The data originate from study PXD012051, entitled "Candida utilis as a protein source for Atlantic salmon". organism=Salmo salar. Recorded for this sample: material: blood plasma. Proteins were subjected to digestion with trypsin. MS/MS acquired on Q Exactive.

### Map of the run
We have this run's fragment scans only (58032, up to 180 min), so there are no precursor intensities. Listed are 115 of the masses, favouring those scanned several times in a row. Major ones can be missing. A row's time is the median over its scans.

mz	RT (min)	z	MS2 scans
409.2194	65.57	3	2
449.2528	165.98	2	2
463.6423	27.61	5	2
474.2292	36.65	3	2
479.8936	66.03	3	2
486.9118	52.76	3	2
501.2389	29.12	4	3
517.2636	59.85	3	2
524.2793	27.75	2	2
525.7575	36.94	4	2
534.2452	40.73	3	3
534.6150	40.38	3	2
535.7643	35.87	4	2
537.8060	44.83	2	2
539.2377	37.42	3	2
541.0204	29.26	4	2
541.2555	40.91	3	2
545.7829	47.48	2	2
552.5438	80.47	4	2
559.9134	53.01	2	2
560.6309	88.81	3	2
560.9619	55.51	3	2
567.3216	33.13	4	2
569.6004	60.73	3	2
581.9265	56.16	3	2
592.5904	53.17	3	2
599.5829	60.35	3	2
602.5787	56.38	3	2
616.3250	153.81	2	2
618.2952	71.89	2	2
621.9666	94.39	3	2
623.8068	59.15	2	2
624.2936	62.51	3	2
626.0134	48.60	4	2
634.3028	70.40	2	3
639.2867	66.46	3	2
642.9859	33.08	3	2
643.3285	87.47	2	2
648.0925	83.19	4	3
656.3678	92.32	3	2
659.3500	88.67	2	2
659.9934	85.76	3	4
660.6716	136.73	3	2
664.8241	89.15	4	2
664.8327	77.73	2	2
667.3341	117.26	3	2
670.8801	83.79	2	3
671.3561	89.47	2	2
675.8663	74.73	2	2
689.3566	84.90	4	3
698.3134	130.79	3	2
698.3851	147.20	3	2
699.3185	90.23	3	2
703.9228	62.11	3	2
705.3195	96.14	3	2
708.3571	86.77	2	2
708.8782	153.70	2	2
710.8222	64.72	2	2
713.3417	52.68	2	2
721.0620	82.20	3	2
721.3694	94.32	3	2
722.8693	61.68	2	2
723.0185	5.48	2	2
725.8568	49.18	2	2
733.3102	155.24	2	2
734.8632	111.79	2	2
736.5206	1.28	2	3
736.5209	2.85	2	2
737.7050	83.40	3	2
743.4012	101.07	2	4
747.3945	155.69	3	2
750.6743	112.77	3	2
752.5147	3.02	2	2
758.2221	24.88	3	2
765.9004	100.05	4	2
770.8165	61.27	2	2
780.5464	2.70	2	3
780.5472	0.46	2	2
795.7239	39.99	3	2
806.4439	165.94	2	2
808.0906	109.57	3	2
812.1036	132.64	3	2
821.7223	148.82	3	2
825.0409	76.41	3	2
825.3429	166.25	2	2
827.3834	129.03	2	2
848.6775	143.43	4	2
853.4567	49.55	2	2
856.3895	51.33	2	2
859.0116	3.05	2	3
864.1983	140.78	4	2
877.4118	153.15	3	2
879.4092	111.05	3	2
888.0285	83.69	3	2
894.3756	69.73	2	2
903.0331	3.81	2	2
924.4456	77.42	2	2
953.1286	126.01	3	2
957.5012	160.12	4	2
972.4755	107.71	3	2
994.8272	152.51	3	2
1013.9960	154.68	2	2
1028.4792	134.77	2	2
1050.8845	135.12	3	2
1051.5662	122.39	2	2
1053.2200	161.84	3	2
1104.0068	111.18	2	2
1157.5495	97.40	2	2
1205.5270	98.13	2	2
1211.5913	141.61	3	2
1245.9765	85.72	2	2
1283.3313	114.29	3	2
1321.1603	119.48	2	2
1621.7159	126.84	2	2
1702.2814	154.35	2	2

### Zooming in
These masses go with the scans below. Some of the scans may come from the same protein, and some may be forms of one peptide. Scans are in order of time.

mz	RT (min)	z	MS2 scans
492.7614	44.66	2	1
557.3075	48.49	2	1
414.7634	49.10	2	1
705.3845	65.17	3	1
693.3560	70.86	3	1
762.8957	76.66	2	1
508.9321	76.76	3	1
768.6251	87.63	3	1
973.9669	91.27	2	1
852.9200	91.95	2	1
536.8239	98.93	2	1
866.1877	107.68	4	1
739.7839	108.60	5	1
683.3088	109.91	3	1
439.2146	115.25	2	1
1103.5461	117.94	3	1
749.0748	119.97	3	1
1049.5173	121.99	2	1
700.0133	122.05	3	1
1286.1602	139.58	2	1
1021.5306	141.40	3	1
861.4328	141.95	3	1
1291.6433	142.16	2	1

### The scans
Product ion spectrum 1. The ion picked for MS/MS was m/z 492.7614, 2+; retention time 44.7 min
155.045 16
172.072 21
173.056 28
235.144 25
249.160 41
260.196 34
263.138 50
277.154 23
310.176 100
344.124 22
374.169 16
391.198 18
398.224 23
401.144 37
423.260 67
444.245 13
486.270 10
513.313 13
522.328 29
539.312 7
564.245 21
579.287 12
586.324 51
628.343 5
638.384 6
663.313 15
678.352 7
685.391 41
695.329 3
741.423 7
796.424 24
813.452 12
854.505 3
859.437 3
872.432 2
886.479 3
Matched peaks: b(2)-NH3 155.045; b(2) 172.072; y(2) 260.196; int. QYV 391.198; y(3) 423.260; y(4) 522.328; y(5) 685.391; y(6)-NH3 796.424; y(6) 813.452
Proposed peptide: GNQYVYLK
How sure: confident, 99%
Source protein: Complement C3 (LOC106569365, A0A1S3LZ12)

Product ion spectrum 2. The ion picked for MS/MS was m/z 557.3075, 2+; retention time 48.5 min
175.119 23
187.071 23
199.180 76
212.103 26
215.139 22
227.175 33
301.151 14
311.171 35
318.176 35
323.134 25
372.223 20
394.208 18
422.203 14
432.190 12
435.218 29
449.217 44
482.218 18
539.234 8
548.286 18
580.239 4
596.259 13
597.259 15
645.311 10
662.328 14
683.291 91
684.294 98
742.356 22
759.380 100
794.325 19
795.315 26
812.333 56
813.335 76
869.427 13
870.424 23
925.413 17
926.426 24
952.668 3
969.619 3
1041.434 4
Matched peaks: a(2) 199.180; b(2) 227.175; y(3)-NH3 301.151; int. PNV 311.171; y(3) 318.176; y(4)-NH3 432.190; y(4) 449.217; y(5) 548.286; y(6) 662.328; y(7)-NH3 742.356; y(7) 759.380
Proposed peptide: LLQPNVMNGK
How sure: confident, 99%
Source protein: Complement C3 (LOC106569365, A0A1S3LZ12)
Looks chimeric with: ADLESNFC(+57.02)R (2+), giving y(1) 175.119; b(2) 187.071; y(3) 482.218; y(4) 596.259; y(5) 683.291; y(6) 812.333; y(7) 925.413

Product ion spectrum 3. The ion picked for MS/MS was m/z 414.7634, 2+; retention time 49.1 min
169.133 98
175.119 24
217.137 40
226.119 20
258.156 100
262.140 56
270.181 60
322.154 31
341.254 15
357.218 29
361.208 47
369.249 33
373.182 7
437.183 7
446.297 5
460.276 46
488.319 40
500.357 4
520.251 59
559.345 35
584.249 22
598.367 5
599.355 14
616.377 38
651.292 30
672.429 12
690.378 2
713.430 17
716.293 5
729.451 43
Matched peaks: y(2) 262.140; b(3) 270.181; a(4) 341.254; y(3) 361.208; b(4) 369.249; y(4) 460.276; y(5) 559.345; y(6) 672.429; y(7) 729.451
Proposed peptide: VGLVVVDK
How sure: confident, 99%
Source protein: Complement C3 (LOC106569365, A0A1S3LZ12)

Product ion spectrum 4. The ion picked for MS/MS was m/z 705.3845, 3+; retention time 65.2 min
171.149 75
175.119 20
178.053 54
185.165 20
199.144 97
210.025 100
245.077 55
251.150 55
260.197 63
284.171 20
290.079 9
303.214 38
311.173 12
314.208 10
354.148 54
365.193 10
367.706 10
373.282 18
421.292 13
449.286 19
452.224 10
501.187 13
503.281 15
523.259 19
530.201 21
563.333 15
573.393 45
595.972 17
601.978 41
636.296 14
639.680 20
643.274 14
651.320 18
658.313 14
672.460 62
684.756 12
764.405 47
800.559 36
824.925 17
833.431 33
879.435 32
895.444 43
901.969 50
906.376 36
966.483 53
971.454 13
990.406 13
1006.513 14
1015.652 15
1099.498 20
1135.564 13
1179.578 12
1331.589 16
Matched peaks: a(2) 171.149; b(2) 199.144; y(2) 260.197; int. TVL 314.208; int. IHN 365.193; y(3) 373.282; a(4) 421.292; b(4) 449.286; int. HNYD 530.201; b(5) 563.333; y(5) 573.393; y(6) 672.460; y(7) 800.559; y(14)-NH3++ 824.925; y(14)++ 833.431; y(15)++ 901.969; y(9) 1015.652; b(9) 1099.498
Proposed peptide: VVIHNYDEESQKVTVLLK
How sure: confident, 99%
Source protein: Complement C3 (LOC106569365, A0A1S3LZ12)

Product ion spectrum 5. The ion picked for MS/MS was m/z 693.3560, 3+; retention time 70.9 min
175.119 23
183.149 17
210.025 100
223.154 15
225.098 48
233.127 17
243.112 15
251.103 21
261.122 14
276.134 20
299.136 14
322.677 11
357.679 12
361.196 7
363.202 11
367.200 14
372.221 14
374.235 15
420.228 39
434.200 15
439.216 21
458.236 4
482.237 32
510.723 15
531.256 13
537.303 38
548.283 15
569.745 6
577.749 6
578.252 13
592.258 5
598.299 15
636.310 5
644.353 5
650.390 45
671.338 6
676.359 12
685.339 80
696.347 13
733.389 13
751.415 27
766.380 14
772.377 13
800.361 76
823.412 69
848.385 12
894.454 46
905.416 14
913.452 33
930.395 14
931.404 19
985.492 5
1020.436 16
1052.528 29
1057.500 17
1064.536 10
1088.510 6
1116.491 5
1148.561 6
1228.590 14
Matched peaks: y(1) 175.119; a(2) 223.154; b(3)-H2O 361.196; b(7)-H2O++ 367.200; y(5) 598.299; y(6) 685.339; b(7)-H2O 733.389; b(7) 751.415; y(7) 800.361; y(8) 913.452; b(10) 1052.528; y(11) 1228.590
Proposed peptide: HIQVTTAVSDLLN(+0.98)SSHQAR
How sure: probable, 90%
Source protein: Complement C3 (LOC106569365, A0A1S3LZ12)

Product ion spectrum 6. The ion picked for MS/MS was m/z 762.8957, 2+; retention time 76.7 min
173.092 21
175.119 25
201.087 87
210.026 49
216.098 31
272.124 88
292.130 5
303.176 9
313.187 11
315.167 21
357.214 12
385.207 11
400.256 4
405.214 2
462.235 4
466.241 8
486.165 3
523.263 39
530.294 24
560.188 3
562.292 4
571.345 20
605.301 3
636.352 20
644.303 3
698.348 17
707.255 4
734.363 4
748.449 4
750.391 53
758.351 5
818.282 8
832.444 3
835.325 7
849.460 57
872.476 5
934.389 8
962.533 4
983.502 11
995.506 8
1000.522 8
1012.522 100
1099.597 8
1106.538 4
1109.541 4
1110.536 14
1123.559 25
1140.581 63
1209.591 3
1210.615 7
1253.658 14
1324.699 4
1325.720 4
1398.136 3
Matched peaks: a(2) 173.092; y(1) 175.119; b(2) 201.087; b(3) 272.124; int. QY 292.130; y(2) 303.176; int. ALQ 313.187; a(4) 357.214; b(4) 385.207; int. LQY 405.214; int. LGYQ 462.235; y(3) 466.241; y(4) 523.263; y(5) 636.352; y(6) 750.391; y(7) 849.460; y(8) 1012.522; y(9)-NH3 1123.559; y(9) 1140.581; y(10) 1253.658; y(11) 1324.699
Proposed peptide: AEALQYVNLGYQR
How sure: confident, 99%
Source protein: Complement C3 (LOC106569365, A0A1S3LZ12)

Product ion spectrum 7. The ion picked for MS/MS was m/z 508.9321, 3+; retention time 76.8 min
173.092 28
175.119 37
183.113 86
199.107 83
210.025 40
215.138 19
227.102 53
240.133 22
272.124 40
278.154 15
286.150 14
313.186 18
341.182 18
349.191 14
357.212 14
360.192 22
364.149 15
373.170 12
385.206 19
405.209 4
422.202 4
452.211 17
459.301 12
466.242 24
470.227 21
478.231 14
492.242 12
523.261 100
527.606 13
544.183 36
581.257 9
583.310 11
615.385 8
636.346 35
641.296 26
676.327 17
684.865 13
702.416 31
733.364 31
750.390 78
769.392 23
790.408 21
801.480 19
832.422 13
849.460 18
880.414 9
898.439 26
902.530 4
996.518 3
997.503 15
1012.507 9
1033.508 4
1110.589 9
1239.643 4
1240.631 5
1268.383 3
The same neutral mass as scan 6, in a different charge state and at about the same time. Recurring here: that scan's b(4), y(1), y(3), y(4), y(5), y(6), y(7) and y(8).
Matched peaks: a(2) 173.092; y(1) 175.119; b(3) 272.124; y(2)-NH3 286.150; int. ALQ 313.186; a(4) 357.212; b(4) 385.206; y(3) 466.242; y(4) 523.261; y(5) 636.346; b(6) 676.327; y(6)-NH3 733.364; y(6) 750.390; y(7)-NH3 832.422; y(7) 849.460; y(8) 1012.507
Proposed peptide: AEALQYVNLGYQR
How sure: confident, 99%
Source protein: Complement C3 (LOC106569365, A0A1S3LZ12)

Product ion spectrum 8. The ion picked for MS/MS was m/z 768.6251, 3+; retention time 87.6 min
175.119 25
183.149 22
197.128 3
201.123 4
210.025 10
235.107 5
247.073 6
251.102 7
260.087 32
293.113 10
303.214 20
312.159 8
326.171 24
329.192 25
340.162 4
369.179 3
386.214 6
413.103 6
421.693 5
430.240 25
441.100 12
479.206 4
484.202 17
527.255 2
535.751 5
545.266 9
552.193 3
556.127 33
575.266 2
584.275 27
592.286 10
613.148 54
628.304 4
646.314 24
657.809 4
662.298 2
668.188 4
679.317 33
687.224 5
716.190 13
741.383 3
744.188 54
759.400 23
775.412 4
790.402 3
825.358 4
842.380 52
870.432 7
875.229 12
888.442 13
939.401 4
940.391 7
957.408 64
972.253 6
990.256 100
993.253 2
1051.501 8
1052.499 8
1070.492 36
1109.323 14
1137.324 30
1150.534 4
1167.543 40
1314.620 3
Matched peaks: y(1) 175.119; int. MD 247.073; int. YS 251.102; y(2) 303.214; int. PLD 326.171; y(5)++ 340.162; a(3) 413.103; y(6)++ 421.693; b(3) 441.100; y(7)++ 479.206; y(8)++ 535.751; b(4) 556.127; y(9)++ 584.275; y(4) 592.286; b(5) 613.148; y(10)++ 657.809; y(5)-NH3 662.298; y(5) 679.317; a(6) 716.190; b(6) 744.188; y(6)-NH3 825.358; y(6) 842.380; b(7) 875.229; y(7)-H2O 939.401; y(7) 957.408; b(8)-H2O 972.253; b(8) 990.256; y(8) 1070.492; a(9) 1109.323; b(9) 1137.324; y(9) 1167.543; y(10) 1314.620
Proposed peptide: C(+39.99)C(+57.02)HDGMMDFPLDYSC(+57.02)EKR
How sure: likely, 75%
Other possibilities: none of these [unlikely, 25%]
Source protein: Complement C3 (LOC106569365, A0A1S3LZ12), if the peptide is right

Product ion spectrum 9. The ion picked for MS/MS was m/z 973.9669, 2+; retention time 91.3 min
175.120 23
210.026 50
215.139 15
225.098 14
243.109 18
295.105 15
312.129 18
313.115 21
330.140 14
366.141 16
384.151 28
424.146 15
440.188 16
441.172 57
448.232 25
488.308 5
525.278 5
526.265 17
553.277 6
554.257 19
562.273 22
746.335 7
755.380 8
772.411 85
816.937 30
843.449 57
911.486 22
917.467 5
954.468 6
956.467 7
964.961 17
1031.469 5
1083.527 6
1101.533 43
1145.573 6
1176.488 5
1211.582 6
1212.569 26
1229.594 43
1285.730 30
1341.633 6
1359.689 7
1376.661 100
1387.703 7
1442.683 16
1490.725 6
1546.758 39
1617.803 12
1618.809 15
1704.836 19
Matched peaks: y(1) 175.120; b(2)-H2O 225.098; b(2) 243.109; b(3)-H2O 312.129; b(3)-NH3 313.115; b(3) 330.140; b(4)-NH3 384.151; b(5)-H2O 440.188; b(5)-NH3 441.172; y(3) 448.232; b(6)-H2O 553.277; b(6)-NH3 554.257; y(4) 562.273; y(6)-NH3 755.380; y(6) 772.411; y(7) 843.449; prec-H2O++ 964.961; y(9)-H2O 1083.527; y(9) 1101.533; y(10)-H2O 1211.582; y(10)-NH3 1212.569; y(10) 1229.594; y(11) 1376.661; y(13) 1546.758; y(14) 1617.803; y(14) 13C 1618.809; y(15) 1704.836
Proposed peptide: QNSAGIFQEEAPINSWR
How sure: confident, 99%
Source protein: Complement C3 (LOC106569365, A0A1S3LZ12)

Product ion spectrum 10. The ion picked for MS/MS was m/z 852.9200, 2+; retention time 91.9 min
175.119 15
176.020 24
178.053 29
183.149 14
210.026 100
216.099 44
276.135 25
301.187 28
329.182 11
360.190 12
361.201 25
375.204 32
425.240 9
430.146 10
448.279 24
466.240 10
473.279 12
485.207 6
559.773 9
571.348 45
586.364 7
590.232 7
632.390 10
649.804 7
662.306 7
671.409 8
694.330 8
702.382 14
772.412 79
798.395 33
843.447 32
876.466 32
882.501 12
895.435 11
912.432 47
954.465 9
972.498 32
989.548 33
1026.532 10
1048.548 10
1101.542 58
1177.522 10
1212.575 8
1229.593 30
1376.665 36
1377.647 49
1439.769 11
Against scan 9, this peptide measures about 242.09 Da lighter. Shared peaks include scan 9's y(1), y(6), y(7), y(9), y(10) and y(11).
Matched peaks: y(1) 175.119; b(3) 216.099; a(4) 301.187; b(4) 329.182; y(2) 361.201; y(6) 772.412; y(7) 843.447; y(8) 972.498; y(9) 1101.542; y(10)-NH3 1212.575; y(10) 1229.593; y(11) 1376.665
Proposed peptide: SAGIFQEEAPINSWR
How sure: confident, 99%
Source protein: Complement C3 (LOC106569365, A0A1S3LZ12)

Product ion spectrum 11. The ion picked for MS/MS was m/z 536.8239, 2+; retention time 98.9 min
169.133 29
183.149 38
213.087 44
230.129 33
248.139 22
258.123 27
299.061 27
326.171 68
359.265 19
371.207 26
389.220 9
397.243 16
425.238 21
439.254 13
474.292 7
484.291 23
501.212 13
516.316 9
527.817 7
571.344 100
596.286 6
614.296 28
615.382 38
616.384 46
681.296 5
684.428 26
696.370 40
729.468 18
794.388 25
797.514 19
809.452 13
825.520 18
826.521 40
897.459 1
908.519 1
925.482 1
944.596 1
Matched peaks: a(2) 248.139; b(2)-H2O 258.123; int. LPD 326.171; y(3) 359.265; b(3)-H2O 371.207; b(3) 389.220; int. PDIV 425.238; int. LLPD 439.254; y(4) 474.292; b(4)-H2O 484.291; prec-H2O++ 527.817; y(5) 571.344; y(6) 684.428; b(6)-H2O 696.370; y(7) 797.514; b(7)-H2O 809.452; b(8)-H2O 908.519
Proposed peptide: QFLLPDIVK
How sure: confident, 99%
Source protein: Complement C3 (LOC106569365, A0A1S3LZ12)

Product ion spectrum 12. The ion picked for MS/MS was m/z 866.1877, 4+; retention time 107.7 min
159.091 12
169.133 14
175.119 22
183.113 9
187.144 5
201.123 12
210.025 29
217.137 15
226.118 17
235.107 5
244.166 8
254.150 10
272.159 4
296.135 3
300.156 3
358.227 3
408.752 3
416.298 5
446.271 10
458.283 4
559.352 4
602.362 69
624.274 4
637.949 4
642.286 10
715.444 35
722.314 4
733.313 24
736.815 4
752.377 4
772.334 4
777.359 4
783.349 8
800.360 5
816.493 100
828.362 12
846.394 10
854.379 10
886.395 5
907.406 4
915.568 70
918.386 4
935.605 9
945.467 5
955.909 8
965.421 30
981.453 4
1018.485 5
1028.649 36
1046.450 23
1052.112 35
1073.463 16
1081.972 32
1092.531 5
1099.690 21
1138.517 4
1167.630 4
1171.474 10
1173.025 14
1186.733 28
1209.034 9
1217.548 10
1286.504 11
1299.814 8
Matched peaks: W immonium 159.091; y(1) 175.119; int. LS-H2O 183.113; int. LS 201.123; int. YA 235.107; int. ALS-H2O 254.150; int. ALS 272.159; int. GTH 296.135; int. VEA 300.156; y(6)++ 358.227; y(7)++ 408.752; y(3) 416.298; y(8)++ 458.283; y(5) 602.362; b(7)-H2O 624.274; b(7) 642.286; y(6) 715.444; y(7) 816.493; b(8) 828.362; y(8) 915.568; b(20)-H2O++ 955.909; y(9) 1028.649; b(21)++ 1046.450; b(22)-NH3++ 1073.463; b(22)++ 1081.972; y(10) 1099.690; b(23)++ 1138.517; b(12) 1171.474; b(24)-H2O++ 1173.025; y(11) 1186.733; b(25)-NH3++ 1209.034; b(25)++ 1217.548; b(13) 1286.504; y(12) 1299.814
Proposed peptide: TSTGGTHWGGNDDKGVEATGYALSALVTLGELKR
How sure: probable, 90%
Source protein: Complement C3 (LOC106569365, A0A1S3LZ12)

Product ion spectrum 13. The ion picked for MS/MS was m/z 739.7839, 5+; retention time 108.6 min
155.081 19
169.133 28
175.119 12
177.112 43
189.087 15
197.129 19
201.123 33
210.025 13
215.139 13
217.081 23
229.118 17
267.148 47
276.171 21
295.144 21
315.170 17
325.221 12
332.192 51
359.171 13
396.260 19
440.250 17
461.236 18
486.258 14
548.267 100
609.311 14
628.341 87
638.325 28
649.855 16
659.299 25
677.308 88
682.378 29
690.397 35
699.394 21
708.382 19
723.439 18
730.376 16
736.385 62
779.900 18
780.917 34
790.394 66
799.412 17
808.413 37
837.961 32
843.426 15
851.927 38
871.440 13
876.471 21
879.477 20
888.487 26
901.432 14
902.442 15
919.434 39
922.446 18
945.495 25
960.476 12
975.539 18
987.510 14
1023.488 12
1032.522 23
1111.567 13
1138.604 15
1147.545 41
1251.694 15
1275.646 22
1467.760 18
Matched peaks: int. PG 155.081; int. PV-CO 169.133; int. TS 189.087; int. PV 197.129; int. DI-CO 201.123; int. LT 215.139; int. TD 217.081; int. DI 229.118; a(2) 267.148; int. FK 276.171; b(2) 295.144; y(3)-NH3 315.170; int. PVK 325.221; y(3) 332.192; int. PFN 359.171; int. KPGL 396.260; int. PVKD 440.250; y(4) 461.236; int. KDIE 486.258; y(5) 548.267; int. PFNLH 609.311; y(11)++ 638.325; b(11)++ 649.855; y(6)-H2O 659.299; y(6) 677.308; int. PVKDIE 682.378; b(6) 690.397; b(12)++ 699.394; int. PFNLHV 708.382; y(13)++ 736.385; y(14)++ 779.900; b(13)++ 780.917; y(7) 790.394; y(15)-H2O++ 799.412; y(15)++ 808.413; y(16)++ 851.927; b(15)-NH3++ 879.477; y(8)-H2O 901.432; y(8)-H2O 13C 902.442; y(8) 919.434; b(16)++ 945.495; b(17)-NH3++ 987.510; y(9) 1032.522; b(20)++ 1111.567; y(10) 1147.545; y(11) 1275.646
Proposed peptide: FFKPGLPFNLHVYLTDTSGSPVKDIEIESEGQK isolated at M+2
How sure: confident, 99%
Source protein: Complement C3 (LOC106569365, A0A1S3LZ12)

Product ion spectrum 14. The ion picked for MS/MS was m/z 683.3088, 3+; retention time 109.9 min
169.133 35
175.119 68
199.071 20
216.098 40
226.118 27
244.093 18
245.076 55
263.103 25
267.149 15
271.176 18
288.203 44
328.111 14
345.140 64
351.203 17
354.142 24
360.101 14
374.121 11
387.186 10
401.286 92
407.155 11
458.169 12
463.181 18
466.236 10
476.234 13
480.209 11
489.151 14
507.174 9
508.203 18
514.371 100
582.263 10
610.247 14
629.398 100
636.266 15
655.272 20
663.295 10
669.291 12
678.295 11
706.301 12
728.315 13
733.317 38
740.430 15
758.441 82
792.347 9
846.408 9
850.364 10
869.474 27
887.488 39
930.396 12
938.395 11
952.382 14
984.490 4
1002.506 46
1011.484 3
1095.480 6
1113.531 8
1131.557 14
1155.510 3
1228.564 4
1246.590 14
Matched peaks: y(1) 175.119; b(2)-NH3 199.071; b(2) 216.098; int. NE 244.093; int. DE 245.076; int. FD 263.103; y(2)-NH3 271.176; y(2) 288.203; b(3)-NH3 328.111; b(3) 345.140; int. DED 360.101; int. EDE 374.121; y(3) 401.286; int. NEY 407.155; a(4) 480.209; int. FDED 507.174; b(4) 508.203; y(4) 514.371; y(5) 629.398; b(5) 655.272; y(6)-H2O 740.430; y(6) 758.441; y(7)-H2O 869.474; y(7) 887.488; y(8)-H2O 984.490; y(8) 1002.506; y(9) 1131.557; y(10)-H2O 1228.564; y(10) 1246.590
Proposed peptide: TNEYFFDEDEEDIIIR
How sure: confident, 99%
Source protein: Complement C3 (LOC106569365, A0A1S3LZ12)

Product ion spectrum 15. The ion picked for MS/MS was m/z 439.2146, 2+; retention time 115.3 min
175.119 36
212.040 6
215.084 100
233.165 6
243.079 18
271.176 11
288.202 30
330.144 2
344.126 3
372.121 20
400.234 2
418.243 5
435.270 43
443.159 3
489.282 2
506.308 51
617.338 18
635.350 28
Matched peaks: y(1) 175.119; a(2) 215.084; b(2) 243.079; y(2)-NH3 271.176; y(2) 288.202; a(3) 344.126; b(3) 372.121; y(3)-NH3 418.243; y(3) 435.270; b(4) 443.159; y(4)-NH3 489.282; y(4) 506.308; y(5)-H2O 617.338; y(5) 635.350
Proposed peptide: C(+39.99)VEAFLR
How sure: likely, 75%
Other possibilities: none of these [unlikely, 25%]
Source protein: Complement C3 (LOC106569365, A0A1S3LZ12), if the peptide is right

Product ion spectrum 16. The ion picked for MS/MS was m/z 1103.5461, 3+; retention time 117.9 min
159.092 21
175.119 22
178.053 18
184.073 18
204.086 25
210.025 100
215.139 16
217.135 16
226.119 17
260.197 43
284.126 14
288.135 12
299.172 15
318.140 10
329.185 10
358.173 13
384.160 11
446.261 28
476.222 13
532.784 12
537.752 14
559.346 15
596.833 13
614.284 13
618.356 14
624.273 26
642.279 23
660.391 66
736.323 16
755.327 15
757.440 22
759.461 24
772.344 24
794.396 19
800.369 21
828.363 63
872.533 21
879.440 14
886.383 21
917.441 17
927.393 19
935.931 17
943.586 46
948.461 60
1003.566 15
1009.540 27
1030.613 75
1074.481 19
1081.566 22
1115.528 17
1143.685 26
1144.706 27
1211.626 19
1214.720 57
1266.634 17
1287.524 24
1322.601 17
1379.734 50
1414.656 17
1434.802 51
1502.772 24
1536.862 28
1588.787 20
Matched peaks: W immonium 159.092; y(2) 260.197; y(4) 446.261; y(5) 559.346; a(7) 614.284; b(7)-H2O 624.273; b(7) 642.279; y(6) 660.391; y(7) 759.461; a(8) 800.369; b(8) 828.363; y(8) 872.533; b(18)++ 886.383; y(9) 943.586; y(10) 1030.613; y(11) 1143.685; y(24)++ 1211.626; y(12) 1214.720; y(14) 1434.802
Proposed peptide: TSTGGTHWGGN(+0.98)DDKGVEATGYALSALVTLGELK isolated at M+2
How sure: likely, 80%
Other possibilities: TSTGGTHWGGNDDKGVEATGYALSALVTLGELK isolated at M+3 [unlikely, 10%]
Source protein: Complement C3 (LOC106569365, A0A1S3LZ12)

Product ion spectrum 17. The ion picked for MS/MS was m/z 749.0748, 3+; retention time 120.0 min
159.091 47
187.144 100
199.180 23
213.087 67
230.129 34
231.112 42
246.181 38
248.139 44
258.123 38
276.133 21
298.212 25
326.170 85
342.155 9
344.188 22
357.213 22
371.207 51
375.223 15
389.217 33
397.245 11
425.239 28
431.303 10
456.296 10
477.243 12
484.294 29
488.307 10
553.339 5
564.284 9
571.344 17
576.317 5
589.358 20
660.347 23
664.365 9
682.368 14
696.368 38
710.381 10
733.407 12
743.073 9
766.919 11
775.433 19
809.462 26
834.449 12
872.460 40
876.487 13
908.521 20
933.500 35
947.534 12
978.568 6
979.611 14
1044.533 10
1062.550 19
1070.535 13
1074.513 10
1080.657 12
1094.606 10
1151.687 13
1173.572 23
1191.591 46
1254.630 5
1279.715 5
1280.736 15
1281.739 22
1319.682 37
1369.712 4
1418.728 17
Matched peaks: W immonium 159.091; int. PD 213.087; y(2) 246.181; a(2) 248.139; b(2)-H2O 258.123; b(2) 276.133; int. LPD 326.170; y(3)-H2O 357.213; b(3)-H2O 371.207; y(3) 375.223; b(3) 389.217; int. PDIV 425.239; b(4)-H2O 484.294; y(4) 488.307; y(5)-H2O 571.344; y(5) 589.358; y(11)++ 660.347; b(6)-H2O 696.368; prec-H2O+++ 743.073; y(6) 775.433; b(7)-H2O 809.462; y(15)++ 872.460; y(7) 876.487; b(8)-H2O 908.521; y(8) 933.500; y(9)-H2O 1044.533; y(9) 1062.550; y(10)-H2O 1173.572; y(10) 1191.591; y(11) 1319.682
Proposed peptide: QFLLPDIVKEEGTWTLEVK
How sure: confident, 99%
Source protein: Complement C3 (LOC106569365, A0A1S3LZ12)

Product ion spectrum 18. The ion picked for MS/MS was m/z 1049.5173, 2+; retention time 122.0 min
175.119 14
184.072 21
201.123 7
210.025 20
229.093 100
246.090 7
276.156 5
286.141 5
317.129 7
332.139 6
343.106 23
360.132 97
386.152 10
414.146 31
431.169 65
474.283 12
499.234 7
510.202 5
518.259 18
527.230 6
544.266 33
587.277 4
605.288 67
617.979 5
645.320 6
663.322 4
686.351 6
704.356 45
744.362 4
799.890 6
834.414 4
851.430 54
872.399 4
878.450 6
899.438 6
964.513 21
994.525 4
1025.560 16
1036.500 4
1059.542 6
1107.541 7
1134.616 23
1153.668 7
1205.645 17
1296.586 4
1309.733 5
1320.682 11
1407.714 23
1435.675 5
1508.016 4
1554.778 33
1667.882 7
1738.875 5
Matched peaks: b(2) 229.093; int. NM 246.090; y(2) 276.156; int. NMA 317.129; a(3) 332.139; b(3)-NH3 343.106; b(3) 360.132; b(4)-NH3 414.146; b(4) 431.169; y(4) 518.259; b(5)-NH3 527.230; y(5)-H2O 587.277; y(5) 605.288; y(6)-H2O 686.351; y(6) 704.356; y(7)-NH3 834.414; y(7) 851.430; y(8) 964.513; y(10) 1134.616; y(11) 1205.645; y(12) 1320.682; y(13) 1407.714; y(14) 1554.778; y(15) 1667.882; y(16) 1738.875
Proposed peptide: NNMAIFSDAGLLFVSNQEK
How sure: confident, 99%
Source protein: Complement C3 (LOC106569365, A0A1S3LZ12)

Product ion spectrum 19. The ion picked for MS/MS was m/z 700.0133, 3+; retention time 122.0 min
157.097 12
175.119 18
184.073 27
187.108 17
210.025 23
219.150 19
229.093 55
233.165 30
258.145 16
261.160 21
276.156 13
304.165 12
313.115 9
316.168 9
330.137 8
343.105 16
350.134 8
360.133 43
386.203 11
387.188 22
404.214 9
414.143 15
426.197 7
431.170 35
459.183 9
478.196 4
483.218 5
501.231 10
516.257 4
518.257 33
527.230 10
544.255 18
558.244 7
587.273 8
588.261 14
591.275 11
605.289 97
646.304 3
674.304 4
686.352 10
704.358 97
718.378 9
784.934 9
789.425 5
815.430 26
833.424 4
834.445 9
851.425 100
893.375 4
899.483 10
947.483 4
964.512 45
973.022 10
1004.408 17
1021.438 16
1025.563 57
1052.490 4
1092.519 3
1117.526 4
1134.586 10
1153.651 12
The same neutral mass as scan 18, at another charge and at about the same time. Shared peaks include scan 18's b(3), b(4), y(2), y(4), y(5), y(6), y(7) and y(8).
Matched peaks: int. VS 187.108; b(2) 229.093; int. IF-CO 233.165; y(2)-H2O 258.145; int. IF 261.160; y(2) 276.156; int. MAI 316.168; b(3)-NH3 343.105; int. FSD 350.134; b(3) 360.133; y(3)-H2O 386.203; y(3)-NH3 387.188; y(3) 404.214; b(4)-NH3 414.143; b(4) 431.170; int. SNQE 459.183; y(4)-NH3 501.231; a(5) 516.257; y(4) 518.257; b(5)-NH3 527.230; b(5) 544.255; y(5)-H2O 587.273; y(5)-NH3 588.261; y(5) 605.289; y(6)-H2O 686.352; y(6) 704.358; y(7) 851.425; b(8) 893.375; y(8)-NH3 947.483; y(8) 964.512; b(10)-NH3 1004.408; b(10) 1021.438
Proposed peptide: NNMAIFSDAGLLFVSNQEK
How sure: confident, 99%
Source protein: Complement C3 (LOC106569365, A0A1S3LZ12)

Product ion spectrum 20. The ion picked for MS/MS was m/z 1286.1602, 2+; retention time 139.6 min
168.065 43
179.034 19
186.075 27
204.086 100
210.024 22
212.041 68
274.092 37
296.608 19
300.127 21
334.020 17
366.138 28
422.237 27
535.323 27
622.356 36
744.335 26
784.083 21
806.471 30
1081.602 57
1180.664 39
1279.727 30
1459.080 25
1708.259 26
Matched peaks: int. NGQ 300.127; y(3) 422.237; y(4) 535.323; y(5) 622.356; y(7) 806.471; y(9) 1081.602; y(10) 1180.664; y(11) 1279.727
Proposed peptide: ANGQFGNTQC(+57.02)TIVVFQALSLFQK
How sure: probable, 90%
Source protein: Complement C3 (LOC106569365, A0A1S3LZ12)

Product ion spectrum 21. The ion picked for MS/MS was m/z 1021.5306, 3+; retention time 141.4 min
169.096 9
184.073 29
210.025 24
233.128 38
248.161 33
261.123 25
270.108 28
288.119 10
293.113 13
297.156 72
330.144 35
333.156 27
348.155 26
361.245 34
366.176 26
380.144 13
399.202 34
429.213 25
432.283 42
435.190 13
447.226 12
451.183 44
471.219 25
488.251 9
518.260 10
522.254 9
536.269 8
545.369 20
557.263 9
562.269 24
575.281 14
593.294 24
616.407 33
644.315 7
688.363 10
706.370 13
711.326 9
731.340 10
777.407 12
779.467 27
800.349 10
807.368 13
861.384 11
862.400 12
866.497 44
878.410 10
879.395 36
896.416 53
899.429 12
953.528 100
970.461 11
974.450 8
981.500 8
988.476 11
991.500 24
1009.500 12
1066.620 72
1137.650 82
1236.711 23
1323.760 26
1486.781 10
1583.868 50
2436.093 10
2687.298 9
Matched peaks: int. PA 169.096; int. PY-CO 233.128; y(2) 248.161; int. PY 261.123; b(3)-H2O 270.108; b(3) 288.119; int. EY 293.113; int. PAQ 297.156; int. SPY-H2O 330.144; int. FNA 333.156; int. SPY 348.155; y(3) 361.245; int. SEY 380.144; y(4) 432.283; int. SSPY 435.190; int. PYSV 447.226; b(4) 451.183; int. PAQSS 471.219; int. PYSVA 518.260; y(5) 545.369; y(6) 616.407; b(6) 711.326; y(7) 779.467; b(7)-H2O 807.368; y(8) 866.497; b(8)-H2O 878.410; b(8)-NH3 879.395; b(8) 896.416; y(9) 953.528; a(9) 981.500; b(9)-H2O 991.500; b(9) 1009.500; y(10) 1066.620; y(11) 1137.650; y(12) 1236.711; y(13) 1323.760; y(15) 1583.868
Proposed peptide: ASEYIFNALPAQSSPYSVAISSYALALTK
How sure: confident, 99%
Source protein: Complement C3 (LOC106569365, A0A1S3LZ12)

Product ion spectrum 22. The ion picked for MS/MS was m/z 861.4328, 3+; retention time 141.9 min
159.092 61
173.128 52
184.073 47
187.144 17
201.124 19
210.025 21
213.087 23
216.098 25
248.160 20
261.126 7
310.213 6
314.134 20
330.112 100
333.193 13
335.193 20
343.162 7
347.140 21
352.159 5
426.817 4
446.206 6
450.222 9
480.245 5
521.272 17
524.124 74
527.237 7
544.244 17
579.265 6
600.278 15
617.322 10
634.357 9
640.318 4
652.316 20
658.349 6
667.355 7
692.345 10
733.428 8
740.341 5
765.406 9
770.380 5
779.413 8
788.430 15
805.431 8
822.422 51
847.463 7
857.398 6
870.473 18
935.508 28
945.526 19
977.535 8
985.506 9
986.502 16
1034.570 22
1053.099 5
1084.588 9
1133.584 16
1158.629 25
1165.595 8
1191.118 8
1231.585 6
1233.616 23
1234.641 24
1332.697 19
Matched peaks: W immonium 159.092; b(2) 216.098; y(2) 248.160; b(3)-NH3 330.112; b(3) 347.140; b(4) 446.206; y(6) 652.316; y(12)-H2O++ 667.355; y(7) 765.406; y(8) 822.422; y(9) 935.508; y(10) 1034.570; y(11) 1165.595; b(11) 1231.585
Proposed peptide: TNMVLQDSITQWMVLGISTSETK
How sure: confident, 98%
Source protein: Complement C3 (LOC106569365, A0A1S3LZ12)

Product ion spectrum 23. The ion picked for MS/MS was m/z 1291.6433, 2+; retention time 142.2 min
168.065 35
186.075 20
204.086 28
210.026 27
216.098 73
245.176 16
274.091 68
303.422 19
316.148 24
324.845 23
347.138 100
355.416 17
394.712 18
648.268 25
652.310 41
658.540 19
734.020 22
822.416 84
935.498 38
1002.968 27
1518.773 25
The same neutral mass as scan 22, in a different charge state and at about the same time. Recurring here: that scan's b(2), b(3), y(6), y(8) and y(9).
Matched peaks: b(2) 216.098; int. DSI 316.148; b(3) 347.138; y(6) 652.310; y(8) 822.416; y(9) 935.498
Proposed peptide: TNMVLQDSITQWMVLGISTSETK
How sure: possible, 60%
Other possibilities: none of these [possible, 40%]
Source protein: Complement C3 (LOC106569365, A0A1S3LZ12), if the peptide is right

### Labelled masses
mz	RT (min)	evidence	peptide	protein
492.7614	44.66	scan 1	GNQYVYLK	Complement C3 (A0A1S3LZ12)
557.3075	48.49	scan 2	LLQPNVMNGK	Complement C3 (A0A1S3LZ12)
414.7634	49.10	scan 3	VGLVVVDK	Complement C3 (A0A1S3LZ12)
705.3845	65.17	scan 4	VVIHNYDEESQKVTVLLK	Complement C3 (A0A1S3LZ12)
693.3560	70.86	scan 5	HIQVTTAVSDLLN(+0.98)SSHQAR	Complement C3 (A0A1S3LZ12)
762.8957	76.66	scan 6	AEALQYVNLGYQR	Complement C3 (A0A1S3LZ12)
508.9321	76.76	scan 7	AEALQYVNLGYQR	Complement C3 (A0A1S3LZ12)
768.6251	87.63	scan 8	C(+39.99)C(+57.02)HDGMMDFPLDYSC(+57.02)EKR (uncertain)	Complement C3 (A0A1S3LZ12), if the peptide is right
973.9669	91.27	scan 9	QNSAGIFQEEAPINSWR	Complement C3 (A0A1S3LZ12)
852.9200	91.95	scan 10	SAGIFQEEAPINSWR	Complement C3 (A0A1S3LZ12)
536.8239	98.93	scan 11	QFLLPDIVK	Complement C3 (A0A1S3LZ12)
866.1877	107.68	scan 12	TSTGGTHWGGNDDKGVEATGYALSALVTLGELKR	Complement C3 (A0A1S3LZ12)
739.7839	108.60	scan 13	FFKPGLPFNLHVYLTDTSGSPVKDIEIESEGQK isolated at M+2	Complement C3 (A0A1S3LZ12)
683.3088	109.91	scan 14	TNEYFFDEDEEDIIIR	Complement C3 (A0A1S3LZ12)
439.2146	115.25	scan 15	C(+39.99)VEAFLR (uncertain)	Complement C3 (A0A1S3LZ12), if the peptide is right
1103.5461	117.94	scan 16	TSTGGTHWGGN(+0.98)DDKGVEATGYALSALVTLGELK isolated at M+2 (uncertain)	Complement C3 (A0A1S3LZ12)
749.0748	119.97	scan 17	QFLLPDIVKEEGTWTLEVK	Complement C3 (A0A1S3LZ12)
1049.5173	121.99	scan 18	NNMAIFSDAGLLFVSNQEK	Complement C3 (A0A1S3LZ12)
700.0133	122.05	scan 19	NNMAIFSDAGLLFVSNQEK	Complement C3 (A0A1S3LZ12)
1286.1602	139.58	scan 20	ANGQFGNTQC(+57.02)TIVVFQALSLFQK	Complement C3 (A0A1S3LZ12)
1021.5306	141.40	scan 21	ASEYIFNALPAQSSPYSVAISSYALALTK	Complement C3 (A0A1S3LZ12)
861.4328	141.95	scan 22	TNMVLQDSITQWMVLGISTSETK	Complement C3 (A0A1S3LZ12)
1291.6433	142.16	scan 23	TNMVLQDSITQWMVLGISTSETK (uncertain)	Complement C3 (A0A1S3LZ12), if the peptide is right

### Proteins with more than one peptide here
- Scans 1, 2, 3, 4, 5, 6, 7, 9, 10, 11, 12, 13, 14, 16, 17, 18, 19, 20, 21 and 22: 18 peptides of Complement C3 (LOC106569365, A0A1S3LZ12). These scans cover residues 95-102, 184-202, 357-389, 412-430, 583-590, 624-642, 738-753, 782-804, 840-857, 933-942, 1027-1039, 1096-1112, 1154-1182, 1197-1230 and 1244-1266 of its 1642 residues. Scans 8, 15 and 23 may belong here too.